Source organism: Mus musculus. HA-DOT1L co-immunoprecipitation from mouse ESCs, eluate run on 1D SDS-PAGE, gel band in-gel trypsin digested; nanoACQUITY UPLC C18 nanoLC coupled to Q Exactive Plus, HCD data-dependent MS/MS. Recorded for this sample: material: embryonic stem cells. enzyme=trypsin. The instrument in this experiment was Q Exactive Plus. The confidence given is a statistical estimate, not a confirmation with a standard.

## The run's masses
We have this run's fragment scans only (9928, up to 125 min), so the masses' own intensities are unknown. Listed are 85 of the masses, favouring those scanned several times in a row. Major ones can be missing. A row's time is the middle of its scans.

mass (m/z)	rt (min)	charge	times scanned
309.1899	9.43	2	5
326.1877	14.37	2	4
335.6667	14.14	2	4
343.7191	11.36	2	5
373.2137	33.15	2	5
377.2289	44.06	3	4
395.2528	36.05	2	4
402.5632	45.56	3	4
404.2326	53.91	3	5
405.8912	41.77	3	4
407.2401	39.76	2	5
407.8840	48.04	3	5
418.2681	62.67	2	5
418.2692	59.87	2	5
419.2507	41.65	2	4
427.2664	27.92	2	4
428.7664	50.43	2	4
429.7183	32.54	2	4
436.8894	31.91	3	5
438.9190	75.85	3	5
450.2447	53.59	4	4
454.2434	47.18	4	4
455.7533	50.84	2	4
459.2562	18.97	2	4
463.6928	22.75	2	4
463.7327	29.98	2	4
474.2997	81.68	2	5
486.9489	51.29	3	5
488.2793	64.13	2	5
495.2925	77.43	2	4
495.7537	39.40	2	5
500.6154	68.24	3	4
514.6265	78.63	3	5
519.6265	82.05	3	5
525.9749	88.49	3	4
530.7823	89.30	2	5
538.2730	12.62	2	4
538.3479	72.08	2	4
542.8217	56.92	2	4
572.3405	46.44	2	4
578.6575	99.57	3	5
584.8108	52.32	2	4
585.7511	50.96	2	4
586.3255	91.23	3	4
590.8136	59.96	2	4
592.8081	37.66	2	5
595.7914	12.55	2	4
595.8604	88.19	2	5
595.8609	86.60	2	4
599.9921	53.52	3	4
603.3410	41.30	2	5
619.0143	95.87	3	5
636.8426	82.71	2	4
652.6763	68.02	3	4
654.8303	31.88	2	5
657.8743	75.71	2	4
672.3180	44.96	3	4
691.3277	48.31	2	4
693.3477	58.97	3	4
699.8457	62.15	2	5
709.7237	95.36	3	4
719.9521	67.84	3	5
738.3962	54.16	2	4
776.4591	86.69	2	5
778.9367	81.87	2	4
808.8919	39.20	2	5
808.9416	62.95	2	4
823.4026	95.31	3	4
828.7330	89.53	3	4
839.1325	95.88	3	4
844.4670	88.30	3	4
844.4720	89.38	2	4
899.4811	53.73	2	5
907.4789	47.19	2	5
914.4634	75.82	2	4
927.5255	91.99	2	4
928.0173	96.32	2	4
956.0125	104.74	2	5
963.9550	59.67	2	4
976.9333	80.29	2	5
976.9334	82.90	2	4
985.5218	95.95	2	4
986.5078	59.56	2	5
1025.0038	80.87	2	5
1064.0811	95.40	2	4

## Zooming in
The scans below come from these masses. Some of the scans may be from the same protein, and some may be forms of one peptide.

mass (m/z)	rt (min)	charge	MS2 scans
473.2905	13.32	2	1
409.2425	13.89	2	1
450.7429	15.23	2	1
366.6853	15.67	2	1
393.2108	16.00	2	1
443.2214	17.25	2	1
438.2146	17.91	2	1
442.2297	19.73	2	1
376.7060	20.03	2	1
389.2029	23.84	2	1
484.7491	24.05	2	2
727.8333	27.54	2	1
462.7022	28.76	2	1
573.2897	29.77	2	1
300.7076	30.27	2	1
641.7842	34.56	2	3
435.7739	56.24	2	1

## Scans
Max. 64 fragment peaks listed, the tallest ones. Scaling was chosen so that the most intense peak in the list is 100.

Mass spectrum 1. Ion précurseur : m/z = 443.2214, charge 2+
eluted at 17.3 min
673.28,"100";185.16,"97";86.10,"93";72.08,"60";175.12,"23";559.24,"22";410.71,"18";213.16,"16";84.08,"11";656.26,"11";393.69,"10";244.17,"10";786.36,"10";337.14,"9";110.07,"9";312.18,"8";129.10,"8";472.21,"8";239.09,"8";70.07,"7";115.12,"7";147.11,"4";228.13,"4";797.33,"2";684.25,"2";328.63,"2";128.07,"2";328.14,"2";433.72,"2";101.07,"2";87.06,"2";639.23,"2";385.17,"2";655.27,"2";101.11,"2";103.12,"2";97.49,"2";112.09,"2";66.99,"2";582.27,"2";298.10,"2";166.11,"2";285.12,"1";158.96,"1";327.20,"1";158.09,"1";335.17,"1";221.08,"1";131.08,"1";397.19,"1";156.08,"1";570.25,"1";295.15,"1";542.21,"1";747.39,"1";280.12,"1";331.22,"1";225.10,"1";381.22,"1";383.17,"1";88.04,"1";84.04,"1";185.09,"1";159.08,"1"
Top candidate: VINSC[Carbamidomethyl]HR
Confidence: very strong, 99%
Fragment ions: [(72.08, "imm(V)"), (86.10, "imm(L/I)"), (87.06, "imm(N)"), (110.07, "imm(H)"), (112.09, "imm(R-NH3)"), (158.09, "y1-NH3"), (175.12, "y1"), (185.16, "a2"), (213.16, "b2"), (228.13, "internal IN"), (280.12, "y4++"), (295.15, "y2-NH3"), (298.10, "internal C[Carbamidomethyl]H"), (312.18, "y2"), (327.20, "b3"), (328.14, "y5-H2O++"), (328.63, "y5-NH3++"), (337.14, "y5++"), (385.17, "y6-NH3++"), (393.69, "y6++"), (472.21, "y3"), (542.21, "y4-NH3"), (559.24, "y4"), (655.27, "y5-H2O"), (656.26, "y5-NH3"), (673.28, "y5"), (786.36, "y6")]

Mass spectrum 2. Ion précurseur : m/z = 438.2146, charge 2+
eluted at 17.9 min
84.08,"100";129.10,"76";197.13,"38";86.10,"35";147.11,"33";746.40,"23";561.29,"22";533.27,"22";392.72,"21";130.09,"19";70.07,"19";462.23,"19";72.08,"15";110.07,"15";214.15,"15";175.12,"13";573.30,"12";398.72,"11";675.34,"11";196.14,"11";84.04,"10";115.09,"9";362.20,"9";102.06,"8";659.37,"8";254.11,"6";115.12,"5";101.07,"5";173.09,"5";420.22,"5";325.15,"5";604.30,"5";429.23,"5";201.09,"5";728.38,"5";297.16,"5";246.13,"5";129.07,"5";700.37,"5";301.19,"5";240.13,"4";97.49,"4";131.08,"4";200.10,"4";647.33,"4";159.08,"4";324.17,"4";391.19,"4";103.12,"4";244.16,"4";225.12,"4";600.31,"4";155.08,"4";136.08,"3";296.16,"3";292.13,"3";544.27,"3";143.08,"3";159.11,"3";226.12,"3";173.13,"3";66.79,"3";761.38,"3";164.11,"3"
Top candidate: EAAAAASER
Confidence: strong, 90%
Fragment ions: [(84.04, "imm(E-H2O)"), (102.06, "a1"), (173.09, "a2"), (175.12, "y1"), (201.09, "b2"), (254.11, "b3-H2O"), (325.15, "b4-H2O"), (391.19, "y3"), (462.23, "y4"), (533.27, "y5"), (604.30, "y6"), (675.34, "y7")]

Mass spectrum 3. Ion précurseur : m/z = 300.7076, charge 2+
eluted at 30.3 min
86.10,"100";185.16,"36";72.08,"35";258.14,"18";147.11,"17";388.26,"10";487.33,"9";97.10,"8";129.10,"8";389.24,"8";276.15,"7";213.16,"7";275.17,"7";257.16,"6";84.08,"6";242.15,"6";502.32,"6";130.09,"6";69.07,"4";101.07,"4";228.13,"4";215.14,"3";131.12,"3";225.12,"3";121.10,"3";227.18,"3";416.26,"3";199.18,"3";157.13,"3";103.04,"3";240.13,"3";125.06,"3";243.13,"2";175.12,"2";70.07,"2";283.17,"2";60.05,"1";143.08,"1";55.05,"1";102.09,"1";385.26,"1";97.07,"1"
Top candidate: unidentified

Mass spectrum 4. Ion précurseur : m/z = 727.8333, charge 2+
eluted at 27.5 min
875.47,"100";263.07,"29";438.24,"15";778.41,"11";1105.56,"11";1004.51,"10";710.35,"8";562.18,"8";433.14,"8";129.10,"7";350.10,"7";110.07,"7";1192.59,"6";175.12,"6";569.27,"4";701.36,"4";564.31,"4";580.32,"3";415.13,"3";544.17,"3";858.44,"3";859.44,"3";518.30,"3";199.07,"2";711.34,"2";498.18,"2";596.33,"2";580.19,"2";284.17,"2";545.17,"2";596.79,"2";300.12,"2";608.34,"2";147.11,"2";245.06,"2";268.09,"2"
Top candidate: M[Oxidation]DSTEPPYSQKR
Confidence: very strong, 99%
Fragment ions: [(175.12, "y1"), (199.07, "b2-CH4SO"), (245.06, "b2-H2O"), (263.07, "b2"), (350.10, "b3"), (433.14, "b4-H2O"), (438.24, "y7++"), (518.30, "y4"), (562.18, "b5-H2O"), (580.19, "b5"), (701.36, "internal PPYSQK"), (778.41, "y6"), (858.44, "y7-NH3"), (875.47, "y7"), (1004.51, "y8"), (1105.56, "y9"), (1192.59, "y10")]

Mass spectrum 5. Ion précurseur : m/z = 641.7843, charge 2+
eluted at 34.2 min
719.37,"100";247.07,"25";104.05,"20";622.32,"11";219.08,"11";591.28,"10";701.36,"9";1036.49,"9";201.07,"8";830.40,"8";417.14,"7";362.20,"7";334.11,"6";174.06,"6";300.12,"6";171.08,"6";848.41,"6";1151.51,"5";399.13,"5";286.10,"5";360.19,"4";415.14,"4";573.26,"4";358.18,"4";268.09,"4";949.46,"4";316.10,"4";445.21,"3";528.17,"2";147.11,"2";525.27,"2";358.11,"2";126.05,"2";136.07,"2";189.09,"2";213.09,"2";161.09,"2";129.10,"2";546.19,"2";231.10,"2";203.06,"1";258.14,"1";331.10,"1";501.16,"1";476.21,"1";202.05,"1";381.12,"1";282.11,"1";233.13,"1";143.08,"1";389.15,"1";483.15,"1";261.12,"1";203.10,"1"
Top candidate: MDSTEPPYSQK
Confidence: very strong, 99%
Fragment ions: [(104.05, "imm(M)"), (129.10, "y1-H2O"), (136.07, "imm(Y)"), (147.11, "y1"), (161.09, "internal ST-CO"), (171.08, "internal ST-H2O"), (189.09, "internal ST"), (203.06, "internal DS"), (203.10, "internal TE-CO"), (213.09, "internal TE-H2O"), (219.08, "a2"), (231.10, "internal TE"), (233.13, "internal PY-CO"), (247.07, "b2"), (258.14, "y2-NH3"), (261.12, "internal PY"), (316.10, "b3-H2O"), (334.11, "b3"), (358.18, "internal PPY"), (360.19, "y6++"), (362.20, "y3"), (417.14, "b4-H2O"), (445.21, "internal PPYS"), (476.21, "internal PYSQ"), (525.27, "y4"), (546.19, "b5-H2O"), (573.26, "internal PPYSQ"), (622.32, "y5"), (701.36, "y6-H2O"), (719.37, "y6"), (830.40, "y7-H2O"), (848.41, "y7"), (949.46, "y8"), (1036.49, "y9"), (1151.51, "y10")]

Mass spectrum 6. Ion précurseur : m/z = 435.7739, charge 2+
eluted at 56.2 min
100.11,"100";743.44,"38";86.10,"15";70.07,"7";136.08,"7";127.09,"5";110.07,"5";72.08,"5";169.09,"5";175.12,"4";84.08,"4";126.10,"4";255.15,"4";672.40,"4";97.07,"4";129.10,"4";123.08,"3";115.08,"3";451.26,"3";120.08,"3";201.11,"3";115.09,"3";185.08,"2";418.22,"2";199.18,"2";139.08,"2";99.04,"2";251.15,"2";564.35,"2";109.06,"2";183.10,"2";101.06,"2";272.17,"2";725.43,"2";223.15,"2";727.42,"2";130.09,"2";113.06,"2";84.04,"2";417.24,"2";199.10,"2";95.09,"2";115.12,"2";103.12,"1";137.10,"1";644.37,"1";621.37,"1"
Top candidate: ILQVLER
Confidence: moderate, 80%
Fragment ions: [(72.08, "imm(V)"), (84.04, "imm(E-H2O)"), (86.10, "imm(L/I)"), (175.12, "y1"), (199.18, "a2"), (417.24, "y3"), (644.37, "y5")]

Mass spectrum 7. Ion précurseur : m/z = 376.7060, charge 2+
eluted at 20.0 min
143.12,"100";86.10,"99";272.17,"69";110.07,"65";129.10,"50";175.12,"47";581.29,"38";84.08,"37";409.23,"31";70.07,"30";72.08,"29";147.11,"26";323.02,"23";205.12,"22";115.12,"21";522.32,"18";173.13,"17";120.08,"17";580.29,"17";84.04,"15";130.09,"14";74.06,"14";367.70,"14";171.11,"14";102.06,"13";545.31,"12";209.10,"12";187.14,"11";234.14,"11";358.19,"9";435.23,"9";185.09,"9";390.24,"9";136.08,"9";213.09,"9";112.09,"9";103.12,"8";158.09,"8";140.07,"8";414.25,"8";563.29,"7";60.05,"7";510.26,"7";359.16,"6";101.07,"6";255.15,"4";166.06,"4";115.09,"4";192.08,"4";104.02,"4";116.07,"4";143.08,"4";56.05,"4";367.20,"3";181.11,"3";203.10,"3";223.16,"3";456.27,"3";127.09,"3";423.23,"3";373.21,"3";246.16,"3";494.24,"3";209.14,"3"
Top candidate: no reliable match

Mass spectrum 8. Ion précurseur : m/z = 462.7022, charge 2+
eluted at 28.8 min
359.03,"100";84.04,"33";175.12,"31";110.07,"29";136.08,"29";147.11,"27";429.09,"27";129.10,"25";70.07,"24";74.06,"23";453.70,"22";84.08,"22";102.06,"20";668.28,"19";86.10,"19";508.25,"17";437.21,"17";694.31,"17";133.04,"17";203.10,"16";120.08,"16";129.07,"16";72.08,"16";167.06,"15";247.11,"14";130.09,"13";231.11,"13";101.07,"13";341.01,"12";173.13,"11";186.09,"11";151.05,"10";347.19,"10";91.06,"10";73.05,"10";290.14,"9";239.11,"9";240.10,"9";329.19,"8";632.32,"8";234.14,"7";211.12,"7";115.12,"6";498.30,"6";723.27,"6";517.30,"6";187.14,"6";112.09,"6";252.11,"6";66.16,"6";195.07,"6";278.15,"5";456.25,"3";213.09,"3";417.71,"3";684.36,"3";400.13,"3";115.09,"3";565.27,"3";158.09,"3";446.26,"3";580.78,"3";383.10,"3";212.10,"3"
Top candidate: QQC[Carbamidomethyl]AFDR
Confidence: very strong, 99%
Fragment ions: [(84.04, "imm(Q-NH3)"), (101.07, "a1"), (112.09, "imm(R-NH3)"), (120.08, "imm(F)"), (133.04, "imm(C(cam))"), (158.09, "y1-NH3"), (175.12, "y1"), (239.11, "b2-H2O"), (240.10, "b2-NH3"), (290.14, "y2"), (400.13, "b3-NH3"), (437.21, "y3"), (453.70, "prec-H2O++"), (508.25, "y4"), (668.28, "y5")]

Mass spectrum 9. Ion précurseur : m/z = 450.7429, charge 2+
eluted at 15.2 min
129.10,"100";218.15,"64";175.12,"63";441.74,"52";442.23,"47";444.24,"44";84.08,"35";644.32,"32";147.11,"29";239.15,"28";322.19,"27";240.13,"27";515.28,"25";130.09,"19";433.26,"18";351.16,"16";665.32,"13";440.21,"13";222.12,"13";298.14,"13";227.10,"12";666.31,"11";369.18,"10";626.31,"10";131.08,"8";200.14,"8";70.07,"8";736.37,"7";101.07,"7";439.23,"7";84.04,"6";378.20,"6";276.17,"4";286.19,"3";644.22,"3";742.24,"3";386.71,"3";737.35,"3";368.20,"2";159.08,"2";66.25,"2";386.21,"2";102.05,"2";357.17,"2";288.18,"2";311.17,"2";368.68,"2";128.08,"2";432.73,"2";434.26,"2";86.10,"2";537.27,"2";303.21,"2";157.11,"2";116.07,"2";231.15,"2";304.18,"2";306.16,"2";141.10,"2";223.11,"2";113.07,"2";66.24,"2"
Top candidate: QKEAPEAK
Confidence: very strong, 99%
Fragment ions: [(70.07, "imm(P)"), (84.04, "imm(E-H2O)"), (84.08, "imm(K-NH3)"), (101.07, "a1"), (102.05, "imm(E)"), (129.10, "y1-H2O"), (130.09, "y1-NH3"), (147.11, "y1"), (200.14, "y2-H2O"), (218.15, "y2"), (227.10, "internal PE"), (239.15, "b2-H2O"), (240.13, "b2-NH3"), (298.14, "internal EAP"), (368.20, "b3-H2O"), (368.68, "b7-H2O++"), (369.18, "b3-NH3"), (378.20, "y7-NH3++"), (386.21, "b3"), (386.71, "y7++"), (439.23, "b4-H2O"), (440.21, "b4-NH3"), (441.74, "prec-H2O++"), (442.23, "prec-NH3++"), (444.24, "y4"), (515.28, "y5"), (537.27, "b5-NH3"), (626.31, "y6-H2O"), (644.32, "y6"), (665.32, "b6-H2O"), (666.31, "b6-NH3"), (736.37, "b7-H2O")]

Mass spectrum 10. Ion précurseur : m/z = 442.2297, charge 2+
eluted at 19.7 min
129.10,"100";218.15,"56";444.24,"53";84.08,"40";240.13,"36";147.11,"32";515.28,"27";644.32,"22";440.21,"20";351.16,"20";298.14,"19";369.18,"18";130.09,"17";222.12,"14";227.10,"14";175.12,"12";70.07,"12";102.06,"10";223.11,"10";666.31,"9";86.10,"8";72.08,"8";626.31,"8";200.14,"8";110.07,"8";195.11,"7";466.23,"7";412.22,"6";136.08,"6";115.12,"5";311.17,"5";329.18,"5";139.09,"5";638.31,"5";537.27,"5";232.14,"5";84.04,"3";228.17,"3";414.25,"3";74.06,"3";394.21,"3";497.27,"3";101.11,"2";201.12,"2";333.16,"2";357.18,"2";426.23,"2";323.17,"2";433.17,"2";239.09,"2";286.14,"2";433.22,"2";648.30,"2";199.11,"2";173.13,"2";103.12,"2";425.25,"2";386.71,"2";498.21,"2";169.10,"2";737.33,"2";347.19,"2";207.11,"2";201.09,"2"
Compared with scan 9, this peptide measures about 17.03 Da lighter. Recurring here: scan 9's y1, y2, y4, y5, y6 and y7++. Shifted by that mass: scan 9's b3 to 369.18.
Top candidate: [Gln->pyro-Glu]-QKEAPEAK
Confidence: very strong, 99%
Fragment ions: [(70.07, "imm(P)"), (84.04, "a1"), (84.08, "imm(K-NH3)"), (101.11, "imm(K)"), (102.06, "imm(E)"), (129.10, "y1-H2O"), (130.09, "y1-NH3"), (147.11, "y1"), (169.10, "internal AP"), (199.11, "internal PE-CO"), (200.14, "y2-H2O"), (201.09, "internal EA"), (201.12, "y2-NH3"), (218.15, "y2"), (222.12, "b2-H2O"), (223.11, "b2-NH3"), (227.10, "internal PE"), (240.13, "b2"), (298.14, "internal EAP"), (329.18, "y3-H2O"), (347.19, "y3"), (351.16, "b3-H2O"), (369.18, "b3"), (386.71, "y7++"), (412.22, "a4"), (426.23, "y4-H2O"), (433.22, "prec-H2O++"), (440.21, "b4"), (444.24, "y4"), (497.27, "y5-H2O"), (515.28, "y5"), (537.27, "b5"), (626.31, "y6-H2O"), (638.31, "a6"), (644.32, "y6"), (648.30, "b6-H2O"), (666.31, "b6")]

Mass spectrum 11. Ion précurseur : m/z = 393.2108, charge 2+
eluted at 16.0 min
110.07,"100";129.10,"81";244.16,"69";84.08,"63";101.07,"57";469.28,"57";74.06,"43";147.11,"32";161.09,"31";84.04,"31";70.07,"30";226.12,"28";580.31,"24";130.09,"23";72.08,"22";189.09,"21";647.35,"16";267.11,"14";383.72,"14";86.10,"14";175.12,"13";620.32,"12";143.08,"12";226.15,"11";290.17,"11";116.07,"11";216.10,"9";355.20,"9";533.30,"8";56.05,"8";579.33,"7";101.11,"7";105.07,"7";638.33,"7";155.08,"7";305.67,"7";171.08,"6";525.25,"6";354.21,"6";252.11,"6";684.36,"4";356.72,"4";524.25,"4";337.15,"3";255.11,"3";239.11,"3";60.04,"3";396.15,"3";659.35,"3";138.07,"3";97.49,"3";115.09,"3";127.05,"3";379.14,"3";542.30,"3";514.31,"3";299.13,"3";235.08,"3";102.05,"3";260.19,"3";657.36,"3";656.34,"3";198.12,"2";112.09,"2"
Top candidate: TSQPQPK
Confidence: very strong, 99%
Fragment ions: [(60.04, "imm(S)"), (70.07, "imm(P)"), (74.06, "a1"), (84.04, "imm(Q-NH3)"), (84.08, "imm(K-NH3)"), (101.07, "imm(Q)"), (101.11, "imm(K)"), (129.10, "y1-H2O"), (130.09, "y1-NH3"), (147.11, "y1"), (161.09, "a2"), (171.08, "b2-H2O"), (189.09, "b2"), (226.15, "y2-H2O"), (244.16, "y2"), (299.13, "b3-H2O"), (354.21, "y3-H2O"), (355.20, "y3-NH3"), (469.28, "y4"), (524.25, "b5-H2O"), (580.31, "y5-NH3"), (684.36, "y6")]

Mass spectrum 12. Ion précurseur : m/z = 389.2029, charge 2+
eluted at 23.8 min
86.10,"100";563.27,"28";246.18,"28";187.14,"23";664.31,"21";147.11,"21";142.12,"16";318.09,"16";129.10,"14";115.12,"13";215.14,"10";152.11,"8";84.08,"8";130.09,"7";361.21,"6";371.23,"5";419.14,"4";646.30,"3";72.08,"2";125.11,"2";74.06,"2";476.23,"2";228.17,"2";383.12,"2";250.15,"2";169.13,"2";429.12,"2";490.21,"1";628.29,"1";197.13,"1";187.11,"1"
Top candidate: LTSDDVK
Confidence: very strong, 99%
Fragment ions: [(72.08, "imm(V)"), (74.06, "imm(T)"), (84.08, "imm(K-NH3)"), (86.10, "imm(L/I)"), (129.10, "y1-H2O"), (130.09, "y1-NH3"), (147.11, "y1"), (187.14, "a2"), (197.13, "b2-H2O"), (215.14, "b2"), (228.17, "y2-H2O"), (246.18, "y2"), (318.09, "internal SDD"), (361.21, "y3"), (419.14, "internal TSDD"), (476.23, "y4"), (563.27, "y5"), (646.30, "y6-H2O"), (664.31, "y6")]

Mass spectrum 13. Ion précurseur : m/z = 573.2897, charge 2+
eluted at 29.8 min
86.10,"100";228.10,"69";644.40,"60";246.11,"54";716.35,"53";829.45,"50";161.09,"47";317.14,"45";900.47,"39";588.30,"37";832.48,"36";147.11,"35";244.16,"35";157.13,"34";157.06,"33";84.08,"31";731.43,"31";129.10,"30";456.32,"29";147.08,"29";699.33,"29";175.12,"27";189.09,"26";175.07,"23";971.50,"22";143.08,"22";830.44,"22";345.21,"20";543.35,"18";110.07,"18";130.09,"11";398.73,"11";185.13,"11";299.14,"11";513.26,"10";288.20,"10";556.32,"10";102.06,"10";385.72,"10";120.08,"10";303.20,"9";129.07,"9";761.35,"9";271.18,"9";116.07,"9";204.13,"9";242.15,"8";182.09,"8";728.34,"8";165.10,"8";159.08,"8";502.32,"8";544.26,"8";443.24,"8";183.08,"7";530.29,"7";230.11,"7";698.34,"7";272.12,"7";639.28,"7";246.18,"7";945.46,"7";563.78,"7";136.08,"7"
Top candidate: SSAAIQNETPK
Confidence: strong, 90%
Fragment ions: [(84.08, "imm(K-NH3)"), (86.10, "imm(L/I)"), (102.06, "imm(E)"), (129.10, "y1-H2O"), (130.09, "y1-NH3"), (143.08, "internal AA"), (147.08, "a2"), (147.11, "y1"), (157.06, "b2-H2O"), (157.13, "internal AI-CO"), (159.08, "internal SA"), (175.07, "b2"), (185.13, "internal AI"), (228.10, "b3-H2O"), (230.11, "internal SAA"), (242.15, "internal IQ"), (244.16, "y2"), (246.11, "b3"), (299.14, "b4-H2O"), (317.14, "b4"), (345.21, "y3"), (588.30, "y5"), (698.34, "y6-H2O"), (699.33, "y6-NH3"), (716.35, "y6"), (829.45, "y7"), (900.47, "y8"), (971.50, "y9")]

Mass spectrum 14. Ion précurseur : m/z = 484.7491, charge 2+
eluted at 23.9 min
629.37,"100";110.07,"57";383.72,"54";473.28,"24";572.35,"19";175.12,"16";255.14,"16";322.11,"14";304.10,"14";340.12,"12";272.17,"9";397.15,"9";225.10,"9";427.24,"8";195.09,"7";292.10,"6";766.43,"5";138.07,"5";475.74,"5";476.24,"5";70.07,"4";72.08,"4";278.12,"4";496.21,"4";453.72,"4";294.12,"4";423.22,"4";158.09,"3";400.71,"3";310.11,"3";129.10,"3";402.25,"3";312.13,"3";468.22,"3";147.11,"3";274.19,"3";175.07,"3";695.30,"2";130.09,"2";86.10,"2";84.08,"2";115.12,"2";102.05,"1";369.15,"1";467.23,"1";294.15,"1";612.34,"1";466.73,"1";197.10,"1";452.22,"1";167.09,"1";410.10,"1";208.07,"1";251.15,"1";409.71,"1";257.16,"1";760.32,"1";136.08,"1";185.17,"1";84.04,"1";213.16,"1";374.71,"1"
Top candidate: DSHGVAQVR
Confidence: very strong, 99%
Fragment ions: [(72.08, "imm(V)"), (84.04, "imm(Q-NH3)"), (110.07, "imm(H)"), (158.09, "y1-NH3"), (167.09, "internal HG-CO"), (175.07, "a2"), (175.12, "y1"), (195.09, "internal HG"), (197.10, "internal SH-CO"), (225.10, "internal SH"), (257.16, "y2-NH3"), (274.19, "y2"), (312.13, "a3"), (322.11, "b3-H2O"), (340.12, "b3"), (369.15, "a4"), (383.72, "y7++"), (397.15, "b4"), (402.25, "y3"), (427.24, "y8++"), (468.22, "a5"), (473.28, "y4"), (475.74, "prec-H2O++"), (476.24, "prec-NH3++"), (496.21, "b5"), (572.35, "y5"), (612.34, "y6-NH3"), (629.37, "y6"), (695.30, "b7"), (766.43, "y7")]

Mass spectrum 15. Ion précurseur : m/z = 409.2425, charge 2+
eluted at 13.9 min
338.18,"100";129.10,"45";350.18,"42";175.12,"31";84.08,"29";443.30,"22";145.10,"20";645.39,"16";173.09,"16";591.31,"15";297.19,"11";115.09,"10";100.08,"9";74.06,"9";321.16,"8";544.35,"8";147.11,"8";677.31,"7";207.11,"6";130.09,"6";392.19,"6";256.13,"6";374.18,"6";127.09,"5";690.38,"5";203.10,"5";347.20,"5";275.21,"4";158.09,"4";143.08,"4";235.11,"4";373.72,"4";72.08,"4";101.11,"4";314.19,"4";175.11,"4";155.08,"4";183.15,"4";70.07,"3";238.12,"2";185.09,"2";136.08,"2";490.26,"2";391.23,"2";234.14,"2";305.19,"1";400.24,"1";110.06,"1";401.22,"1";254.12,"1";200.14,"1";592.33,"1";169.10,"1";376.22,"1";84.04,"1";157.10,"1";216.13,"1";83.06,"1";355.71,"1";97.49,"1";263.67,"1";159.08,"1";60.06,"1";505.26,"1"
Top candidate: ATTTPAKK
Confidence: very strong, 99%
Fragment ions: [(70.07, "imm(P)"), (74.06, "imm(T)"), (84.08, "imm(K-NH3)"), (101.11, "imm(K)"), (129.10, "y1-H2O"), (130.09, "y1-NH3"), (145.10, "a2"), (147.11, "y1"), (155.08, "b2-H2O"), (173.09, "b2"), (256.13, "b3-H2O"), (263.67, "y5-H2O++"), (275.21, "y2"), (297.19, "internal PAK"), (314.19, "y6-H2O++"), (373.72, "y7++"), (400.24, "prec-H2O++"), (443.30, "y4"), (544.35, "y5"), (645.39, "y6")]

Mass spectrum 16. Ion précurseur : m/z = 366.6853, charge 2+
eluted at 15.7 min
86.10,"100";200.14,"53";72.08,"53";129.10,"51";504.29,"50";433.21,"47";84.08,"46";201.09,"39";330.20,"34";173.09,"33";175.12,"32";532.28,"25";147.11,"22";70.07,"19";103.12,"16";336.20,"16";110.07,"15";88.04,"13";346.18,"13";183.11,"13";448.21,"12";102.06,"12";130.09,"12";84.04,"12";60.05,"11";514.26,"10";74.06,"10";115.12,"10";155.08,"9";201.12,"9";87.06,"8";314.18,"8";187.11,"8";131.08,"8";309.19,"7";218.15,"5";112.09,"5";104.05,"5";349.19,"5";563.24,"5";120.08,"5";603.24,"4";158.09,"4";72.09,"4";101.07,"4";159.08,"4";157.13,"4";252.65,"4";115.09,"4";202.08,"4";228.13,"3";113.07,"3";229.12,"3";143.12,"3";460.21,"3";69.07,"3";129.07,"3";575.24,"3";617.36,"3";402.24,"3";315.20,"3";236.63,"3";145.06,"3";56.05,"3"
Top candidate: AEVSGGGR
Confidence: strong, 90%
Fragment ions: [(60.05, "imm(S)"), (72.08, "imm(V)"), (84.04, "imm(E-H2O)"), (102.06, "imm(E)"), (112.09, "imm(R-NH3)"), (158.09, "y1-NH3"), (173.09, "a2"), (175.12, "y1"), (201.09, "b2"), (202.08, "internal SGG"), (346.18, "y4"), (433.21, "y5"), (532.28, "y6")]

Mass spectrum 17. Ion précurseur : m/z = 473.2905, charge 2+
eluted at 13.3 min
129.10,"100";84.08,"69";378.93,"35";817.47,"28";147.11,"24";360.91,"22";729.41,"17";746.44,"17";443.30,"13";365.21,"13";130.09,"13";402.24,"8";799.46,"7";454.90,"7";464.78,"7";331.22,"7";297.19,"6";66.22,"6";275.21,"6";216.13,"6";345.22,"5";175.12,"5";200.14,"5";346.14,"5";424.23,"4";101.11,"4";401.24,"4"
Relative to scan 15, the neutral mass is about 128.10 Da heavier. Shared peaks include scan 15's y1, y2 and y4.
Top candidate: KATTTPAKK
Confidence: very strong, 99%
Fragment ions: [(84.08, "imm(K-NH3)"), (101.11, "a1"), (129.10, "y1-H2O"), (130.09, "y1-NH3"), (147.11, "y1"), (200.14, "b2"), (275.21, "y2"), (297.19, "internal PAK"), (365.21, "y7-NH3++"), (443.30, "y4"), (464.78, "prec-NH3++"), (729.41, "y7-NH3"), (746.44, "y7"), (799.46, "b8"), (817.47, "y8")]

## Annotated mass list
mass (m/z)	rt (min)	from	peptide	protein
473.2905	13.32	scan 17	KATTTPAKK	Ncl
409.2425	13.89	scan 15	ATTTPAKK	Ncl
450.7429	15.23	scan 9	QKEAPEAK	Ncl
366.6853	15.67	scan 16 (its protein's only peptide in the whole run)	AEVSGGGR	Mrpl4 (rests on one peptide)
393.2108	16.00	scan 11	TSQPQPK	Uncharacterized protein C11orf98 homolog (Q9D937)
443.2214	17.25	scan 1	VINSC[Carbamidomethyl]HR	Cct5
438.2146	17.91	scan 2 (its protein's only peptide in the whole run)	EAAAAASER	Parp12 (rests on one peptide)
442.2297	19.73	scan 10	[Gln->pyro-Glu]-QKEAPEAK	Ncl
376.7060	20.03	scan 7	unknown	-
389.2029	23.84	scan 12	LTSDDVK	Rps13
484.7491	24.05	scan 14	DSHGVAQVR	Rps13
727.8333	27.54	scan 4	M[Oxidation]DSTEPPYSQKR	Eef1a1
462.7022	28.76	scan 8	QQC[Carbamidomethyl]AFDR	Fam76b (or a close relative)
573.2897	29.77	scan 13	SSAAIQNETPK	Fam76b
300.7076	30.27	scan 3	unknown	-
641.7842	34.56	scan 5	MDSTEPPYSQK	Eef1a1
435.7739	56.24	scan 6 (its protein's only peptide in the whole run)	ILQVLER (uncertain)	Exph5, if the peptide is right (rests on one peptide)

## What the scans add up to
- Scans 4 and 5: 2 peptides of Elongation factor 1-alpha 1 (Eef1a1, P10126). These scans cover residues 155-166 of its 462 residues.
- Scans 8 and 13: 2 peptides of Protein FAM76B (Fam76b, Q80XP8). These scans cover residues 108-114 and 207-217 of its 339 residues. 1 of the peptides could also come from a close relative.
- Scans 9, 10, 15 and 17: 3 peptides of Nucleolin (Ncl, P09405). These scans cover residues 55-63 and 289-296 of its 707 residues.
- Scans 12 and 14: 2 peptides of Small ribosomal subunit protein uS15 (Rps13, P62301). These scans cover residues 28-34 and 56-64 of its 151 residues.